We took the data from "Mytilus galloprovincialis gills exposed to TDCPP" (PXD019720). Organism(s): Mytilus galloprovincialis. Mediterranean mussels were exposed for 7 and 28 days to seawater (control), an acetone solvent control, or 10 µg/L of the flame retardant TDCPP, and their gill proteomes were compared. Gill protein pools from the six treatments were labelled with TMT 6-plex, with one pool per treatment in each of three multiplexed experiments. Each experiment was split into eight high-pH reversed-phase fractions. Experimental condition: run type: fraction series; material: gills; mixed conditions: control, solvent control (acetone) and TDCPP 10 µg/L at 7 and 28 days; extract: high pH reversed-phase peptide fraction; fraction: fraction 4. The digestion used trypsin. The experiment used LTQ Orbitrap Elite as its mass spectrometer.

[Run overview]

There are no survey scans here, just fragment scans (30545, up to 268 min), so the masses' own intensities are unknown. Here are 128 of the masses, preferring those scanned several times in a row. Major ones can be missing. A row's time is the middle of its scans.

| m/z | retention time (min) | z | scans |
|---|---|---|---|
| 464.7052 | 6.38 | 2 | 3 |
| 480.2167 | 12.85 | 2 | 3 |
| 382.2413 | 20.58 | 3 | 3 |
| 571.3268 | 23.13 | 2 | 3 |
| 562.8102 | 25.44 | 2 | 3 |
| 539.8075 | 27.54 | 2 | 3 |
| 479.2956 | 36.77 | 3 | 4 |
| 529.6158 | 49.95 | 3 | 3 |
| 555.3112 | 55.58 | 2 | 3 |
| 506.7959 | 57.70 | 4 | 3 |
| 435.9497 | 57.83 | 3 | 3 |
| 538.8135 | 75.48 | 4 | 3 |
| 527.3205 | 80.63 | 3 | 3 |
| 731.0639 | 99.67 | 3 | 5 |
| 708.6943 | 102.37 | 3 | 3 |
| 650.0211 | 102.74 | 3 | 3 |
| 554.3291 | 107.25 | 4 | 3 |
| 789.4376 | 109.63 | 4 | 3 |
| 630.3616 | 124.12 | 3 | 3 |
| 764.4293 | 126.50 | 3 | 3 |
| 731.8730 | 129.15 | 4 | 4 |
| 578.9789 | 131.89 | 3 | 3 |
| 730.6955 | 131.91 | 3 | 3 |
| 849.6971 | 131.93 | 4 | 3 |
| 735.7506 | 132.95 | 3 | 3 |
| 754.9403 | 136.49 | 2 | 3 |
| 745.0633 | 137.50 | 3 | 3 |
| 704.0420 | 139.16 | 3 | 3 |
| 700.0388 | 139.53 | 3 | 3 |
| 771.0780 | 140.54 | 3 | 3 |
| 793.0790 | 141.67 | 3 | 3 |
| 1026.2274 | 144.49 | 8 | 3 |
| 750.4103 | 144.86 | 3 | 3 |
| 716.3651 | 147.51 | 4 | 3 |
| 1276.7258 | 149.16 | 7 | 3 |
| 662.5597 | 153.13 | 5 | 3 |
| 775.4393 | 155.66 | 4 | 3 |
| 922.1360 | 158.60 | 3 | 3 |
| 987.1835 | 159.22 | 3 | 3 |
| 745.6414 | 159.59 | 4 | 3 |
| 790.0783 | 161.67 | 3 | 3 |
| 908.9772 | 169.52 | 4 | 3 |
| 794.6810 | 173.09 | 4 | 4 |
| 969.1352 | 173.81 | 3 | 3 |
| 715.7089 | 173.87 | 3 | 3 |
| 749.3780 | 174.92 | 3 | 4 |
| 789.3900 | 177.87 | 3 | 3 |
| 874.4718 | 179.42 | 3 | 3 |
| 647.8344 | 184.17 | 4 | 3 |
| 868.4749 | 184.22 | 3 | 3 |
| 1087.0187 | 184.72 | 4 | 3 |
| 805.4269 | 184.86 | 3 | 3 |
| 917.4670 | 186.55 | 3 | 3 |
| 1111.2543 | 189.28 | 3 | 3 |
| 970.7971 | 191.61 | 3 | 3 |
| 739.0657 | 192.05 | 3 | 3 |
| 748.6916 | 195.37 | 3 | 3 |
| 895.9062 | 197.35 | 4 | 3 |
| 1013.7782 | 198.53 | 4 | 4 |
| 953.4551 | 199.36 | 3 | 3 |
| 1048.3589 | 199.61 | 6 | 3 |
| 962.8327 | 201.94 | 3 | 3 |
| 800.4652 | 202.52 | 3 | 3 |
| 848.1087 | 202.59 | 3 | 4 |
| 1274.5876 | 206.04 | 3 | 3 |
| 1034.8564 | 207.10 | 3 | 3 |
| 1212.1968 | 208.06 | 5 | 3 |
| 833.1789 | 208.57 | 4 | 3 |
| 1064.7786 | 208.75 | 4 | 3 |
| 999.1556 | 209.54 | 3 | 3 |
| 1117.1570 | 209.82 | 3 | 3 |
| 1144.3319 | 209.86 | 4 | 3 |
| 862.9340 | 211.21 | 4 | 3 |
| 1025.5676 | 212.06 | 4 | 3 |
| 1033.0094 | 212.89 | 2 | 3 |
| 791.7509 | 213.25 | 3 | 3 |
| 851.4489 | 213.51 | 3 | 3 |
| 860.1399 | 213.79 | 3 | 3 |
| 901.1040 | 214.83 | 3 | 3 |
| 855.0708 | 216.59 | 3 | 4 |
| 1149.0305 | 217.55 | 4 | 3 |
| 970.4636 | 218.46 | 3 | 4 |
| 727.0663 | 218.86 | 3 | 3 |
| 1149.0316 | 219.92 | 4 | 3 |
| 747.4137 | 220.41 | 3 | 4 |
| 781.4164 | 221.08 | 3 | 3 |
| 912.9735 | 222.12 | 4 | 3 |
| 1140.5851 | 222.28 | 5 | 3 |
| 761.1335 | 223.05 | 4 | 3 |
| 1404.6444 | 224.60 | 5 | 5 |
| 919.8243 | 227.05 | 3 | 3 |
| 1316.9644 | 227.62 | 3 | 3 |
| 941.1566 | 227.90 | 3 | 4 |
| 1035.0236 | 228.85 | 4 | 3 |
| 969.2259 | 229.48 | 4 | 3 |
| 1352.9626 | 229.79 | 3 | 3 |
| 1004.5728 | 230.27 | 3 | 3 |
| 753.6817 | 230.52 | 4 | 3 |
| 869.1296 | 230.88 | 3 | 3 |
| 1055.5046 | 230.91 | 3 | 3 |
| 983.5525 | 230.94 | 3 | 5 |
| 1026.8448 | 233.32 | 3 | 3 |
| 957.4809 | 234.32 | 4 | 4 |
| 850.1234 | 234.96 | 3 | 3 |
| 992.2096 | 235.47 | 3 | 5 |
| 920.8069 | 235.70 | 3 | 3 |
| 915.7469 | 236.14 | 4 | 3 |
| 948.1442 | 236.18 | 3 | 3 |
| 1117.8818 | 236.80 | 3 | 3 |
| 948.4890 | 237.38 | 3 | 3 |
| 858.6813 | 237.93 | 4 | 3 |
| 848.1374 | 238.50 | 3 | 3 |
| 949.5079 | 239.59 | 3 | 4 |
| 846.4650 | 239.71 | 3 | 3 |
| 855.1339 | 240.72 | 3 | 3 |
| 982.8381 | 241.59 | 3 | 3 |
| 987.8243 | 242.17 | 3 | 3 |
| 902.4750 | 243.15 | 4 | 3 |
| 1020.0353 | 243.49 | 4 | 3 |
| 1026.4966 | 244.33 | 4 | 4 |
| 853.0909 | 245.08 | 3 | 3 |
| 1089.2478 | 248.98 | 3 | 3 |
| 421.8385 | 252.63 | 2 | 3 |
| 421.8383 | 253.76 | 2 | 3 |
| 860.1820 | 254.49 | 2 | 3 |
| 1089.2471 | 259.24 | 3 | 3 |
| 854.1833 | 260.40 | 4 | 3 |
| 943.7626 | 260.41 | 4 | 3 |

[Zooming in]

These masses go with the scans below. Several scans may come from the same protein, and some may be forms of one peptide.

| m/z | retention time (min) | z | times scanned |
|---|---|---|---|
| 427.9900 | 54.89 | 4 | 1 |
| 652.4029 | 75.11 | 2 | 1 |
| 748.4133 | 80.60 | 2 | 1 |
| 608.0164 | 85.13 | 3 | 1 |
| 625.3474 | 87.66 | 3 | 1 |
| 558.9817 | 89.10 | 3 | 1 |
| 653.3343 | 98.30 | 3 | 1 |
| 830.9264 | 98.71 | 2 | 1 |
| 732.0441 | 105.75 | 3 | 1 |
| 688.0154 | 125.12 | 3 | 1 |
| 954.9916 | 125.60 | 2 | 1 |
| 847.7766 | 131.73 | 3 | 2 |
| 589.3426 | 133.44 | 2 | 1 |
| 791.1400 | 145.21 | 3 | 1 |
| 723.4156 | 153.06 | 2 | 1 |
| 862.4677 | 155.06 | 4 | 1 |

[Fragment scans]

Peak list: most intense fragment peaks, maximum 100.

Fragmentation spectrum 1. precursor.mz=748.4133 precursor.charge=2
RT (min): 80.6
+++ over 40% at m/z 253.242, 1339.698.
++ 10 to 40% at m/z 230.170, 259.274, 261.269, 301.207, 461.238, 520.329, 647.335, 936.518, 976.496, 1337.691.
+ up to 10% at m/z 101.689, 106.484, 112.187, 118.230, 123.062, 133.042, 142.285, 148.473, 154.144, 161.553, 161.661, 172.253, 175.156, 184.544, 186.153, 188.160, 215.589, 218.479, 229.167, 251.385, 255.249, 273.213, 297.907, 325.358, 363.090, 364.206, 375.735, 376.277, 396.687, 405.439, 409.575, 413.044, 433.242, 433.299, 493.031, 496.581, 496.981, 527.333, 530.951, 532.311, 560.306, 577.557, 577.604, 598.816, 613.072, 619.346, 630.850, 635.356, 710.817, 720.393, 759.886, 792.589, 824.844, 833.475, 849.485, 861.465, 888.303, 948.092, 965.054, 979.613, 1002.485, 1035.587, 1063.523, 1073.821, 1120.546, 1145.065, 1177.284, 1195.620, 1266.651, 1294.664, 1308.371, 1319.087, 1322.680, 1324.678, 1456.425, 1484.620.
First choice: (tmt)-AC(cam)VSTIDSGK(tmt)
Conf.: near certain, 99%
Source protein: Isocitrate dehydrogenase [NADP] (I1VYX4)
What each peak is: 230.170 intact tag, 976.496 b7, 520.329 y3, 461.238 b2, 936.518 y7, 647.335 b4, 301.207 b1, 1195.620 y9, 560.306 b3, 532.311 a3, 433.242 a2, 635.356 y4, 273.213 a1, 1035.587 y8, 861.465 b6, 849.485 y6, 376.277 y1, 433.299 y2, 833.475 a6, 1063.523 b8, 619.346 a4, 1120.546 b9, 133.042 Imm-C(cam)

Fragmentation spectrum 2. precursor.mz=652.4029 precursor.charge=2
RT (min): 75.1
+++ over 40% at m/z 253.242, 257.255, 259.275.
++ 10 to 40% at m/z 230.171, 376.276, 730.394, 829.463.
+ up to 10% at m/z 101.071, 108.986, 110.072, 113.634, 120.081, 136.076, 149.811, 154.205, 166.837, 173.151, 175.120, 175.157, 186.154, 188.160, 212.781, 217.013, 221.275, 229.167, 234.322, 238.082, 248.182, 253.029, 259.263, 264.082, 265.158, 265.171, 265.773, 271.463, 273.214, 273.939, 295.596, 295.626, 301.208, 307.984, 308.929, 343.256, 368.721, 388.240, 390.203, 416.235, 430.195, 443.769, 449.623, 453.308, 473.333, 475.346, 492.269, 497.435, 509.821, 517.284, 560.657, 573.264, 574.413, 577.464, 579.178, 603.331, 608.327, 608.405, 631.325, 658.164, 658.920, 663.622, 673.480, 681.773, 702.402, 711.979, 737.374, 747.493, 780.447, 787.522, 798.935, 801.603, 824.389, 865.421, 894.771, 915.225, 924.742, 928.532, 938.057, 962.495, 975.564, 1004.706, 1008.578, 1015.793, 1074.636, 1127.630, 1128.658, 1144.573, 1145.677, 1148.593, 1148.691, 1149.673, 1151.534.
First choice: (tmt)-ASENVVVK(tmt)
Conf.: near certain, 99%
Source protein: Myosin III (MGAL_10B027943, A0A8B6E3F7)
What each peak is: 230.171 intact tag, 376.276 y1, 829.463 b6, 730.394 b5, 631.325 b4, 475.346 y2, 928.532 b7, 574.413 y3, 702.402 a5, 517.284 b3, 301.208 b1, 273.214 a1, 787.522 y5, 603.331 a4, 673.480 y4, 388.240 b2

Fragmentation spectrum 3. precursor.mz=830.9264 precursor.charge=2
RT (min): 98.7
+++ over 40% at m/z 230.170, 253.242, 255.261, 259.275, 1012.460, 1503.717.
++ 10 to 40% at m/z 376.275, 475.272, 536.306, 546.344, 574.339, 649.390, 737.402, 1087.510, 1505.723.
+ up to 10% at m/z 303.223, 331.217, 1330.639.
First choice: (tmt)-TSGVYC(cam)DIC(cam)K(tmt)
Conf.: near certain, 99%
Source protein: Saposin (MGAL_10B011361, A0A8B6D0W8)
What each peak is: 230.170 intact tag, 1012.460 b7, 574.339 b4, 546.344 a4, 536.306 y2, 649.390 y3, 475.272 b3, 1087.510 y6, 376.275 y1, 737.402 b5, 1330.639 y9, 331.217 b1, 303.223 a1

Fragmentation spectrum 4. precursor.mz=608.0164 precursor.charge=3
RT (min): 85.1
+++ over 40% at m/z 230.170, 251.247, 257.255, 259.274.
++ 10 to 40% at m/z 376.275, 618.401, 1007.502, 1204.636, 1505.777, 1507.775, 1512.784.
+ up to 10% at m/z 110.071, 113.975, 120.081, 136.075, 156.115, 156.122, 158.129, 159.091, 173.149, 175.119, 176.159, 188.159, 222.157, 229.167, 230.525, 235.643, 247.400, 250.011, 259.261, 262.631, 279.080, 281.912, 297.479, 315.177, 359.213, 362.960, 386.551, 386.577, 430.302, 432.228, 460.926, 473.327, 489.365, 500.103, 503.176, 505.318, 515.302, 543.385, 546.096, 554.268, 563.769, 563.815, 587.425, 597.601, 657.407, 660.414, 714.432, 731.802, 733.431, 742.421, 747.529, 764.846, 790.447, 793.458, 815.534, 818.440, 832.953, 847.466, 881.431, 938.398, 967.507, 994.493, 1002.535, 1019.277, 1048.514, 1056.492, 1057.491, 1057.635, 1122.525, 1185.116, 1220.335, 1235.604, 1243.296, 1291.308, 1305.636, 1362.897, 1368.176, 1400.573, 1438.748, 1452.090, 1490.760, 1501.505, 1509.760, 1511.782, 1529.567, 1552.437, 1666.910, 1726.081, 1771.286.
First choice: (tmt)-K(tmt)LDC(cam)GGDLEK(tmt)
Conf.: very likely, 90%
Source protein: (S)-coclaurine N-methyltransferase (MGAL_10B022977, A0A8B6BJD2)
What each peak is: 230.170 intact tag, 1204.636 b7, 618.401 y3, 376.275 y1, 1007.502 y7, 505.318 y2, 1235.604 y9, 815.534 b3, 1122.525 y8, 847.466 y6, 587.425 b1, 790.447 y5, 733.431 y4

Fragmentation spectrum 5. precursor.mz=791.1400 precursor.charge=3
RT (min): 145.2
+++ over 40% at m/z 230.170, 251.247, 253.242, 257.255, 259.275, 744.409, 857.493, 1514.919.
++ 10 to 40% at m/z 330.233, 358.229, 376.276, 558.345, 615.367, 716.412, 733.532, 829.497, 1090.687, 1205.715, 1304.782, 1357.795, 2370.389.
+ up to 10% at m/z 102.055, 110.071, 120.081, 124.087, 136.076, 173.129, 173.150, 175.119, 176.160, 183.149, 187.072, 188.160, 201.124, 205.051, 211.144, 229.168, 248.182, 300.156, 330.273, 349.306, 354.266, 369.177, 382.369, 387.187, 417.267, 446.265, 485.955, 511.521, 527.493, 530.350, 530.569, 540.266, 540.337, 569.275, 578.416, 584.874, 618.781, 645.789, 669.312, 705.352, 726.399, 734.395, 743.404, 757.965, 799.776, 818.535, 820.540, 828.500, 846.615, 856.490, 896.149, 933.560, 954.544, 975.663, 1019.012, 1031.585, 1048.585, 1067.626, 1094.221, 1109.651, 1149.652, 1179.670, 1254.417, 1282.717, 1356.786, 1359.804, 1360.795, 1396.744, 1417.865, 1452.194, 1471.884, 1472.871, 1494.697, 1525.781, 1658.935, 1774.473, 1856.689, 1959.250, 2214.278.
First choice: (tmt)-QSLGEIPIVDDEIK(tmt)K(tmt)
Conf.: near certain, 99%
Source protein: Coatomer subunit beta (MGAL_10B014351, A0A8B6F1F4)
What each peak is: 744.409 b5, 857.493 b6, 1514.919 y9, 230.170 intact tag, 1205.715 y6, 376.276 y1, 358.229 b1, 716.412 a5, 1304.782 y7, 733.532 y2, 615.367 b4, 1090.687 y5, 330.233 a1, 829.497 a6, 558.345 b3, 1525.781 b12, 1067.626 b8, 975.663 y4, 530.350 a3, 954.544 b7, 1417.865 y8, 387.187 int. SLGE, 669.312 int. PIVDDE, 757.965 y9++, 540.266 int. PIVDD, 417.267 a2, 726.399 b5-H2O, 1396.744 b11, 540.337 b3-H2O, 102.055 Imm-E, 846.615 y3, 300.156 int. LGE

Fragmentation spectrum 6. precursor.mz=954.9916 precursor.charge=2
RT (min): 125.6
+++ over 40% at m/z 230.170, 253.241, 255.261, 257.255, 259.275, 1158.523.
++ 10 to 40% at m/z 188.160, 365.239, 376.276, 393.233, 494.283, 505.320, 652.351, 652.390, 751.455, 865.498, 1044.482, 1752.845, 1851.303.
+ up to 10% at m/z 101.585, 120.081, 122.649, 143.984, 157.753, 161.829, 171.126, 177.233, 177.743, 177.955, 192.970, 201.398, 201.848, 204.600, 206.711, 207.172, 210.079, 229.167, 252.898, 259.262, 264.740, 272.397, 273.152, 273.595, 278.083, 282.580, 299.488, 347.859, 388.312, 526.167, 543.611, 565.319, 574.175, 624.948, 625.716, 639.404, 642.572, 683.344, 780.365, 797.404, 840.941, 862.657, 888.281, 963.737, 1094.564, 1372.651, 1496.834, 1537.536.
First choice: (tmt)-YTASYNDNVFEK(tmt)
Conf.: near certain, 99%
Source protein: peptidylprolyl isomerase (MGAL_10B081789, A0A8B6G566)
What each peak is: 230.170 intact tag, 1158.523 b8, 1044.482 b7, 865.498 y5, 376.276 y1, 494.283 b2, 652.390 y3, 365.239 a1, 505.320 y2, 652.351 b4, 393.233 b1, 751.455 y4, 565.319 b3, 1094.564 y7, 797.404 b5-H2O, 120.081 Imm-F

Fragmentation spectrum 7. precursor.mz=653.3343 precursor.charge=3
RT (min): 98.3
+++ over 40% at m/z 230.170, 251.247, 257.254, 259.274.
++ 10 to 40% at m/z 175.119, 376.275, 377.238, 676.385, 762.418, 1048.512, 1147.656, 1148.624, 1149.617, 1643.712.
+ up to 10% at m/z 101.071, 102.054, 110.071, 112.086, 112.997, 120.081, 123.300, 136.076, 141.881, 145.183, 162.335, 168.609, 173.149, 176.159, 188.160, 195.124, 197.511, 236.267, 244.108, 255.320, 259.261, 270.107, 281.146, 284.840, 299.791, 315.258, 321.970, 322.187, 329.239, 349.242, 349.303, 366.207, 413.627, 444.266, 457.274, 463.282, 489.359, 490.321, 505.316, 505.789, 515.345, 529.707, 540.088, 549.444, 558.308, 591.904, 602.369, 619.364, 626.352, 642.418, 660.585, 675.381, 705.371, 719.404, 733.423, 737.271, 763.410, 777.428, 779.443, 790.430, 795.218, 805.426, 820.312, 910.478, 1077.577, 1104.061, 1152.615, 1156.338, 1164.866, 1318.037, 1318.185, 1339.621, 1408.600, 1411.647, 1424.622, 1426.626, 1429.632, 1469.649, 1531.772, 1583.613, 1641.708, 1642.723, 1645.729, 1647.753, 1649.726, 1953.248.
First choice: (tmt)-FLEGEQDMSC(cam)K(tmt)R
Conf.: near certain, 99%
Source protein: Coatomer subunit beta (MGAL_10B014351, A0A8B6F1F4)
What each peak is: 230.170 intact tag, 1048.512 b7, 676.385 b4, 762.418 y4-NH3, 175.119 y1, 377.238 b1, 120.081 Imm-F, 805.426 b5, 777.428 a5, 490.321 b2, 1339.621 y9, 619.364 b3, 1408.600 b10-H2O, 1426.626 b10, 102.054 Imm-E, 349.242 a1, 675.381 y3-NH3, 515.345 y2-NH3, 101.071 Imm-Q, 112.086 Imm-R-NH3, 779.443 y4, 910.478 y5

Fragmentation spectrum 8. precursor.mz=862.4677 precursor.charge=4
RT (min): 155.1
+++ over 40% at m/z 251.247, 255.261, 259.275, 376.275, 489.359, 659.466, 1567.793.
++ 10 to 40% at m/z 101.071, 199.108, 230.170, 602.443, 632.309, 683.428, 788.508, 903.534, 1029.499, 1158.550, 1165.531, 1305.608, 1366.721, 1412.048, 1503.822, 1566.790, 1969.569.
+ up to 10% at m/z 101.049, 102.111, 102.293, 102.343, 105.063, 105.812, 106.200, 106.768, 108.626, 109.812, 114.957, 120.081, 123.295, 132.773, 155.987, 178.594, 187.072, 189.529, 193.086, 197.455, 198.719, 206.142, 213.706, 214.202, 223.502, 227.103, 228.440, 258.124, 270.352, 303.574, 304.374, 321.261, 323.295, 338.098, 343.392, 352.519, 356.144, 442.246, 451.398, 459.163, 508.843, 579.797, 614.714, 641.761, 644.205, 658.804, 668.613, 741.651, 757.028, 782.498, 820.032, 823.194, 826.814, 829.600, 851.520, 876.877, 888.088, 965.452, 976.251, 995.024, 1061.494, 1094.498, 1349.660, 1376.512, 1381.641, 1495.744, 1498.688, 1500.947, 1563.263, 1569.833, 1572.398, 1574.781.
First choice: PEENSK(tmt)DEFPK(tmt)IDVSLEQDEGILK(tmt)
Conf.: very likely, 90%
Source protein: peptidylprolyl isomerase (MGAL_10B081789, A0A8B6G566)
What each peak is: 489.359 y2, 376.275 y1, 659.466 y4, 230.170 intact tag, 1305.608 b9, 903.534 y6, 683.428 int. PK(tmt)ID, 788.508 y5, 602.443 y3, 1029.499 b7, 1158.550 b8, 199.108 a2, 101.071 Imm-Q, 227.103 b2, 782.498 int. PK(tmt)IDV, 120.081 Imm-F, 356.144 b3

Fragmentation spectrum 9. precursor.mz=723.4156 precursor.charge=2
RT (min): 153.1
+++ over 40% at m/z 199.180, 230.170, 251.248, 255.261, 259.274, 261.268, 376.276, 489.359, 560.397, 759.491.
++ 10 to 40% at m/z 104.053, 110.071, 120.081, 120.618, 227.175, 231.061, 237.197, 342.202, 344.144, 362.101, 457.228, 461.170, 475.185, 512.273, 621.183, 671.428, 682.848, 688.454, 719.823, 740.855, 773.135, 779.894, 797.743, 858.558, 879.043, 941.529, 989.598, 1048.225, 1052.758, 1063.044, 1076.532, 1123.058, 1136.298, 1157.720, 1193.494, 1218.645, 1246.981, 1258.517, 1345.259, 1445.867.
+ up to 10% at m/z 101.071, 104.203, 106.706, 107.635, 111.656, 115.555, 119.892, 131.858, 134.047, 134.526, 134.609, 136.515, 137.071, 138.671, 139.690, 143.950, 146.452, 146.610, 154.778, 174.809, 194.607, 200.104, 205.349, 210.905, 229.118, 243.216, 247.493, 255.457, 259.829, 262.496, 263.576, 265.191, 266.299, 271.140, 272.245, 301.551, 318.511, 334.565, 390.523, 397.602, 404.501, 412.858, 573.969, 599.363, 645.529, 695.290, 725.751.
First choice: LIDDMVAQALK(tmt)
Conf.: near certain, 99%
Source protein: Isocitrate dehydrogenase [NADP] (I1VYX4)
What each peak is: 759.491 y5, 560.397 y3, 376.276 y1, 199.180 a2, 489.359 y2, 230.170 intact tag, 362.101 int. DDM, 344.144 int. IDD, 688.454 y4, 457.228 b4, 858.558 y6, 989.598 y7, 104.053 Imm-M, 461.170 int. DDMV, 227.175 b2, 671.428 y4-NH3, 342.202 b3, 475.185 int. IDDM, 101.071 Imm-Q, 271.140 int. AQA

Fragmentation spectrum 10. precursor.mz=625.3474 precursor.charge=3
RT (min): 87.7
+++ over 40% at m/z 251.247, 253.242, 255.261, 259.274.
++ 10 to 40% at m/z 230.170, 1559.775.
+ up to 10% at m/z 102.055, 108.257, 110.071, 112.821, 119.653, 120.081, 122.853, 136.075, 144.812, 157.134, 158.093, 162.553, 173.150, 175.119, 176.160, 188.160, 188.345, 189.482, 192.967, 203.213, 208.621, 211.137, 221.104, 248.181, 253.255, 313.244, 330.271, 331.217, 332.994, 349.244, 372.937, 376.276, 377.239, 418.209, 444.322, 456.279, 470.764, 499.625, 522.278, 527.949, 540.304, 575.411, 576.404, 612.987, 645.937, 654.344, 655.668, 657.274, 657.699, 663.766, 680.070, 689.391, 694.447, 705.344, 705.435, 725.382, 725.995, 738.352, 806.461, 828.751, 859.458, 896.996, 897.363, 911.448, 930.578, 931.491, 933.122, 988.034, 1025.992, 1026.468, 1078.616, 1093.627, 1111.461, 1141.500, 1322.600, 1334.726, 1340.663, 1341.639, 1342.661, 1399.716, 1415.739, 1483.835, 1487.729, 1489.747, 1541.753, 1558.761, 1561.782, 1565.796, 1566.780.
First choice: (tmt)-FYNAADN(deam)DK(tmt)K(tmt)
Conf.: very likely, 90%
Source protein: Endoplasmic reticulum resident protein 29 (MGAL_10B002933, A0A8B6FHR2)
What each peak is: 230.170 intact tag, 376.276 y1, 377.239 b1, 1141.500 b8, 349.244 a1, 654.344 b3, 1026.468 b7, 136.075 Imm-Y, 120.081 Imm-F, 911.448 b6, 540.304 b2, 1334.726 y8, 725.382 b4, 1078.616 y5

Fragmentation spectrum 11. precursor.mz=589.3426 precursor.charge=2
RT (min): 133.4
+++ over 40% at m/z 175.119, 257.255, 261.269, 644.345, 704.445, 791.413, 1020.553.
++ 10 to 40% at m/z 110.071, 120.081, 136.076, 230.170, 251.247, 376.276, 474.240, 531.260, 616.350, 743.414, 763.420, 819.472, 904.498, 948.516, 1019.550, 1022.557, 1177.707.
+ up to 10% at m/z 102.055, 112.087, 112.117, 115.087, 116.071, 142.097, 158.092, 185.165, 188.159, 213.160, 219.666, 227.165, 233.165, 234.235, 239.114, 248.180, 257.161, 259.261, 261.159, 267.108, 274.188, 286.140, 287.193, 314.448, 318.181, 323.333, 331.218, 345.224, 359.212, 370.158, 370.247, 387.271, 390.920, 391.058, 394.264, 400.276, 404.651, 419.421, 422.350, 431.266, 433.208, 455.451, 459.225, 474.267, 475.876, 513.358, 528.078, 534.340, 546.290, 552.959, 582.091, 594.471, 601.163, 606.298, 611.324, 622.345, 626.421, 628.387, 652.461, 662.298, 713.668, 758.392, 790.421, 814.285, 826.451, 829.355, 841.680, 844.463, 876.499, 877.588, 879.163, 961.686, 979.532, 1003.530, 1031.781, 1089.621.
First choice: (tmt)-EDGLFLVR
Conf.: near certain, 99%
Source protein: Tyrosine-protein kinase (MGAL_10B051733, A0A8B6C3T8)
What each peak is: 791.413 b5, 644.345 b4, 704.445 y6, 175.119 y1, 904.498 b6, 120.081 Imm-F, 230.170 intact tag, 531.260 b3, 819.472 y7, 763.420 a5, 616.350 a4, 474.240 b2, 257.161 y2-NH3, 876.499 a6, 158.092 y1-NH3, 359.212 b1, 274.188 y2, 286.140 int. DGL, 331.218 a1, 534.340 y4, 433.208 int. DGLF, 318.181 int. GLF, 370.247 y3-NH3, 112.087 Imm-R-NH3, 102.055 Imm-E, 387.271 y3, 431.266 int. GLFL

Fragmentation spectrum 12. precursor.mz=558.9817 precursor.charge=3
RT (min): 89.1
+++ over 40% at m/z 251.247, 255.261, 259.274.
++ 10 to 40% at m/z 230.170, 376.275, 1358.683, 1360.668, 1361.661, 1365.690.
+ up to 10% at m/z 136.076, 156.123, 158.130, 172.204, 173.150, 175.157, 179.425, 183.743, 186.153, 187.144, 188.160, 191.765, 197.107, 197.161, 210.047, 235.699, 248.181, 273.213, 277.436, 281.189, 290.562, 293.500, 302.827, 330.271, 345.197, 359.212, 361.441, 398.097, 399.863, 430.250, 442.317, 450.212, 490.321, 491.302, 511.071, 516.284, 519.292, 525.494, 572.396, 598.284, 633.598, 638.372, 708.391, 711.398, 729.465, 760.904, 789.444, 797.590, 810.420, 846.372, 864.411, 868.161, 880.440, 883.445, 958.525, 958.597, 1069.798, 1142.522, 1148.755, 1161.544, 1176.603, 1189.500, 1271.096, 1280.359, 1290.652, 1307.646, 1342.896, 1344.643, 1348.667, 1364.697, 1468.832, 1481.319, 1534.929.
First choice: (tmt)-DYK(tmt)GDFDK(tmt)
Conf.: very likely, 90%
Source protein: Isocitrate dehydrogenase [NADP] (I1VYX4)
What each peak is: 230.170 intact tag, 376.275 y1, 345.197 b1, 810.420 y5, 638.372 y3, 491.302 y2, 136.076 Imm-Y, 519.292 b5++

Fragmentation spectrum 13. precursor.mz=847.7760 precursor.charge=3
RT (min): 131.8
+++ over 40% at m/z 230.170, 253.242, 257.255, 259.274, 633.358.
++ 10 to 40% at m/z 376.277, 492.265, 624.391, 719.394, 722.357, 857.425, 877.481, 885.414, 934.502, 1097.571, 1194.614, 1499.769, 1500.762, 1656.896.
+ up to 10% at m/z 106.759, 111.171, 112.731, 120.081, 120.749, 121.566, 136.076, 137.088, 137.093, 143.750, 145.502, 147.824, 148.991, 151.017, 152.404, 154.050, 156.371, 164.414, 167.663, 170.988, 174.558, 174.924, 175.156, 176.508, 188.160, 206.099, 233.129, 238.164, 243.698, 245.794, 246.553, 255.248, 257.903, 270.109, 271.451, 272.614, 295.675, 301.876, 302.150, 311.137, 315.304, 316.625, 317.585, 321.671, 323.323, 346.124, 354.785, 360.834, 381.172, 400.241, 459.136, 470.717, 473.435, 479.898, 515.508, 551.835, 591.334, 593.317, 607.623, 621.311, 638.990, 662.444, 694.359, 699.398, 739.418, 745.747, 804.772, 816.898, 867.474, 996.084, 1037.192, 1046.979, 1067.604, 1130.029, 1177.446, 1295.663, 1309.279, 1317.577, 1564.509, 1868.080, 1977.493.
First choice: (tmt)-FDETYPYGDK(tmt)QDTFK(tmt)
Conf.: near certain, 99%
Source protein: Endoplasmic reticulum resident protein 29 (MGAL_10B002933, A0A8B6FHR2)
What each peak is: 230.170 intact tag, 492.265 b2, 885.414 b5, 722.357 b4, 624.391 y3, 857.425 a5, 1656.896 y10, 376.277 y1, 1317.577 b9, 593.317 a3, 867.474 y5, 621.311 b3, 136.076 Imm-Y, 120.081 Imm-F, 739.418 y4, 694.359 a4

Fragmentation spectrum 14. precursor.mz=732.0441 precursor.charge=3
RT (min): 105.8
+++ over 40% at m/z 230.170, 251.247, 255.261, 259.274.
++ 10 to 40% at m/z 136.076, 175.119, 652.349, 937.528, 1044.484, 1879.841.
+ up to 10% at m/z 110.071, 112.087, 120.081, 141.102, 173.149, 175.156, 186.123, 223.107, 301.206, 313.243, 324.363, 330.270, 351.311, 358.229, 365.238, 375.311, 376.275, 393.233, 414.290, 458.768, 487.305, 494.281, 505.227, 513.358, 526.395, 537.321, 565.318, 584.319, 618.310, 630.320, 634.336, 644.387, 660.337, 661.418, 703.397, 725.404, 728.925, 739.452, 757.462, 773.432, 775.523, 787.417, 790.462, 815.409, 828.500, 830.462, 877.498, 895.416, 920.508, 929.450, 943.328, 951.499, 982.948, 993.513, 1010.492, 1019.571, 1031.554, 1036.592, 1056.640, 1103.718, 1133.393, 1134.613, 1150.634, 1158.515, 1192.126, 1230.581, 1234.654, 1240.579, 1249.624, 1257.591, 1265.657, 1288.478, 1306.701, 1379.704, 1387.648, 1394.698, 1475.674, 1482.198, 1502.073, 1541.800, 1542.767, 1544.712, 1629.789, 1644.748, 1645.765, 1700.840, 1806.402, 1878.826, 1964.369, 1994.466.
Against scan 6, the neutral mass is about 285.14 Da heavier. Shared peaks include scan 6's b1, b2, b3, b4, b7 and b8. Shifted by that mass: scan 6's y1 to 661.418 (y3 here), y2 to 790.462 (y4 here), y3 to 937.528 (y5 here), y4 to 1036.592 (y6 here), y5 to 1150.634 (y7 here).
First choice: (tmt)-YTASYNDNVFEK(tmt)ER
Conf.: near certain, 99%
Source protein: peptidylprolyl isomerase (MGAL_10B081789, A0A8B6G566)
What each peak is: 230.170 intact tag, 652.349 b4, 1044.484 b7, 136.076 Imm-Y, 175.119 y1, 937.528 y5, 1379.704 y9, 565.318 b3, 1629.789 y11, 494.281 b2, 1158.515 b8, 1265.657 y8, 1150.634 y7, 393.233 b1, 815.409 b5, 920.508 y5-NH3, 929.450 b6, 644.387 y3-NH3, 1542.767 y10, 1700.840 y12, 120.081 Imm-F, 365.238 a1, 787.417 a5, 661.418 y3, 1036.592 y6, 773.432 y4-NH3, 1387.648 b10-NH3, 790.462 y4, 537.321 a3, 1240.579 b9-NH3, 1257.591 b9, 112.087 Imm-R-NH3, 634.336 b4-H2O, 1010.492 b13++, 1019.571 y6-NH3

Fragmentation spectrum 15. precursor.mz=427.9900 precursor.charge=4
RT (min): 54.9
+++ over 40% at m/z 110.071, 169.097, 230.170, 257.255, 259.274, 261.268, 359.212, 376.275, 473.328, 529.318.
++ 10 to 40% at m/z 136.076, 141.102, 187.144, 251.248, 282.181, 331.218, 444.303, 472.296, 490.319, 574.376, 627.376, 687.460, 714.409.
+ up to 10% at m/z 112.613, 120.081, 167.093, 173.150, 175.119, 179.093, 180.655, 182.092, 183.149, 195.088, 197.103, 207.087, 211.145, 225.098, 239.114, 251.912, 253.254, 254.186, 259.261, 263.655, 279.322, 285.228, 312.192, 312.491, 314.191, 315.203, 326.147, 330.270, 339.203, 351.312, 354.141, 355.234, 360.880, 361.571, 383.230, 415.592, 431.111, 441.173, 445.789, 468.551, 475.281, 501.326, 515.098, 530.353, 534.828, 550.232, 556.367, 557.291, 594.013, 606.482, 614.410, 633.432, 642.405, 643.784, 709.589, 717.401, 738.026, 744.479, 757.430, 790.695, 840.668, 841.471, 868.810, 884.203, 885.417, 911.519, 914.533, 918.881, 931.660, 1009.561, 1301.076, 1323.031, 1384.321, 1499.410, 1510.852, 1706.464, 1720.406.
First choice: (tmt)-ELGLDTHSHNK(tmt)
Conf.: near certain, 99%
Source protein: Cyclic nucleotide-binding domain-containing protein (MGAL_10B003172, A0A8B6H511)
What each peak is: 529.318 b3, 230.170 intact tag, 359.212 b1, 376.275 y1, 110.071 Imm-H, 490.319 y2, 714.409 y4, 627.376 y3, 472.296 b2, 331.218 a1, 444.303 a2, 757.430 b5, 441.173 int. DTHS, 354.141 int. DTH, 326.147 int. THS, 501.326 a3, 614.410 a4, 642.405 b4, 314.191 y3++

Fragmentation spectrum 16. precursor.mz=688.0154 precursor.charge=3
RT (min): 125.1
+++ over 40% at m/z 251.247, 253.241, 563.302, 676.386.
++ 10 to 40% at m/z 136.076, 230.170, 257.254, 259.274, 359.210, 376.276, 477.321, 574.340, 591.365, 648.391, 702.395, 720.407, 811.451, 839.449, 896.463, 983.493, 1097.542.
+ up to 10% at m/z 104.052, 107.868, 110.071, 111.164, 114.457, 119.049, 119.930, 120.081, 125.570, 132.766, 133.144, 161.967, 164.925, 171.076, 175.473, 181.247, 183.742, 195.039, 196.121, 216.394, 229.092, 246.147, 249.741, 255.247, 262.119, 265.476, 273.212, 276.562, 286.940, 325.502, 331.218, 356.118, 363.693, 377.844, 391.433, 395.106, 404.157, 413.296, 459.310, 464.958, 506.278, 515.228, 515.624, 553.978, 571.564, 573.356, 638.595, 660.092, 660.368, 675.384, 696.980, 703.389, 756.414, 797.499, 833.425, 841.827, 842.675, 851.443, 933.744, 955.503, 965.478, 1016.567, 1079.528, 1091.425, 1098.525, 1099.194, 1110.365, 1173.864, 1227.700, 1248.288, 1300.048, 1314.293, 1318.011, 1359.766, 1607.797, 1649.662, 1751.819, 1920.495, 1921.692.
First choice: (tmt)-EFGLYGSNNMENTK(tmt)
Conf.: near certain, 99%
Source protein: Prostaglandin-H2 D-isomerase / glutathione transferase (MGAL_10B076420, A0A8B6DTL1)
What each peak is: 676.386 b4, 563.302 b3, 136.076 Imm-Y, 839.449 b5, 591.365 y3, 648.391 a4, 230.170 intact tag, 720.407 y4, 376.276 y1, 896.463 b6, 702.395 y4-H2O, 811.451 a5, 574.340 y3-NH3, 359.210 b1, 1097.542 b8, 983.493 b7, 477.321 y2, 965.478 y6, 1079.528 y7, 120.081 Imm-F, 506.278 b2, 833.425 y5-H2O, 851.443 y5, 459.310 y2-H2O, 229.092 int. NN, 955.503 a7, 104.052 Imm-M, 573.356 y3-H2O, 331.218 a1, 703.389 y4-NH3

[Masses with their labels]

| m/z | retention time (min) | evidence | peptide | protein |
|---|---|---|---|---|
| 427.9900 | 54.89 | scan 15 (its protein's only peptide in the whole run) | (tmt)-ELGLDTHSHNK(tmt) | Cyclic nucleotide-binding domain-containing protein (A0A8B6H511) (rests on one peptide) |
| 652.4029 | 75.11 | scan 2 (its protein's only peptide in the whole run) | (tmt)-ASENVVVK(tmt) | Myosin III (A0A8B6E3F7) (rests on one peptide) |
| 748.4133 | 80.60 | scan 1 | (tmt)-AC(cam)VSTIDSGK(tmt) | Isocitrate dehydrogenase [NADP] (I1VYX4) |
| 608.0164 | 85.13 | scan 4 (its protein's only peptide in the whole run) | (tmt)-K(tmt)LDC(cam)GGDLEK(tmt) | (S)-coclaurine N-methyltransferase (A0A8B6BJD2) (rests on one peptide) |
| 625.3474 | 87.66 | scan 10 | (tmt)-FYNAADN(deam)DK(tmt)K(tmt) | Endoplasmic reticulum resident protein 29 (A0A8B6FHR2) |
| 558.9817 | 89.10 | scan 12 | (tmt)-DYK(tmt)GDFDK(tmt) | Isocitrate dehydrogenase [NADP] (I1VYX4) |
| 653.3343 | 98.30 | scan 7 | (tmt)-FLEGEQDMSC(cam)K(tmt)R | Coatomer subunit beta (A0A8B6F1F4) |
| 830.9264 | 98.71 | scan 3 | (tmt)-TSGVYC(cam)DIC(cam)K(tmt) | Saposin (A0A8B6D0W8) |
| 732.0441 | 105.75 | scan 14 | (tmt)-YTASYNDNVFEK(tmt)ER | peptidylprolyl isomerase (A0A8B6G566) |
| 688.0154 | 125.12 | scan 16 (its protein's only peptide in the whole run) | (tmt)-EFGLYGSNNMENTK(tmt) | Prostaglandin-H2 D-isomerase / glutathione transferase (A0A8B6DTL1) (rests on one peptide) |
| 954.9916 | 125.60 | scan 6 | (tmt)-YTASYNDNVFEK(tmt) | peptidylprolyl isomerase (A0A8B6G566) |
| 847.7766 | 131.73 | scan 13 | (tmt)-FDETYPYGDK(tmt)QDTFK(tmt) | Endoplasmic reticulum resident protein 29 (A0A8B6FHR2) |
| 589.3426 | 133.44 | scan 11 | (tmt)-EDGLFLVR | Tyrosine-protein kinase (A0A8B6C3T8) |
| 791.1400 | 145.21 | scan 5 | (tmt)-QSLGEIPIVDDEIK(tmt)K(tmt) | Coatomer subunit beta (A0A8B6F1F4) |
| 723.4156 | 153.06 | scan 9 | LIDDMVAQALK(tmt) | Isocitrate dehydrogenase [NADP] (I1VYX4) |
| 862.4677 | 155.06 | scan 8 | PEENSK(tmt)DEFPK(tmt)IDVSLEQDEGILK(tmt) | peptidylprolyl isomerase (A0A8B6G566) |

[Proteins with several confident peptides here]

- Scans 1, 9 and 12: 3 peptides of Isocitrate dehydrogenase [NADP] (I1VYX4). These scans cover residues 271-278, 287-297 and 399-408 of its 448 residues.
- Scans 5 and 7: 2 peptides of Coatomer subunit beta (MGAL_10B014351, A0A8B6F1F4). These scans cover residues 201-212 and 501-515 of its 977 residues.
- Scans 6, 8 and 14: 3 peptides of peptidylprolyl isomerase (MGAL_10B081789, A0A8B6G566). These scans cover residues 2-25 and 164-177 of its 193 residues.
- Scans 10 and 13: 2 peptides of Endoplasmic reticulum resident protein 29 (MGAL_10B002933, A0A8B6FHR2). These scans cover residues 51-65 and 160-169 of its 257 residues.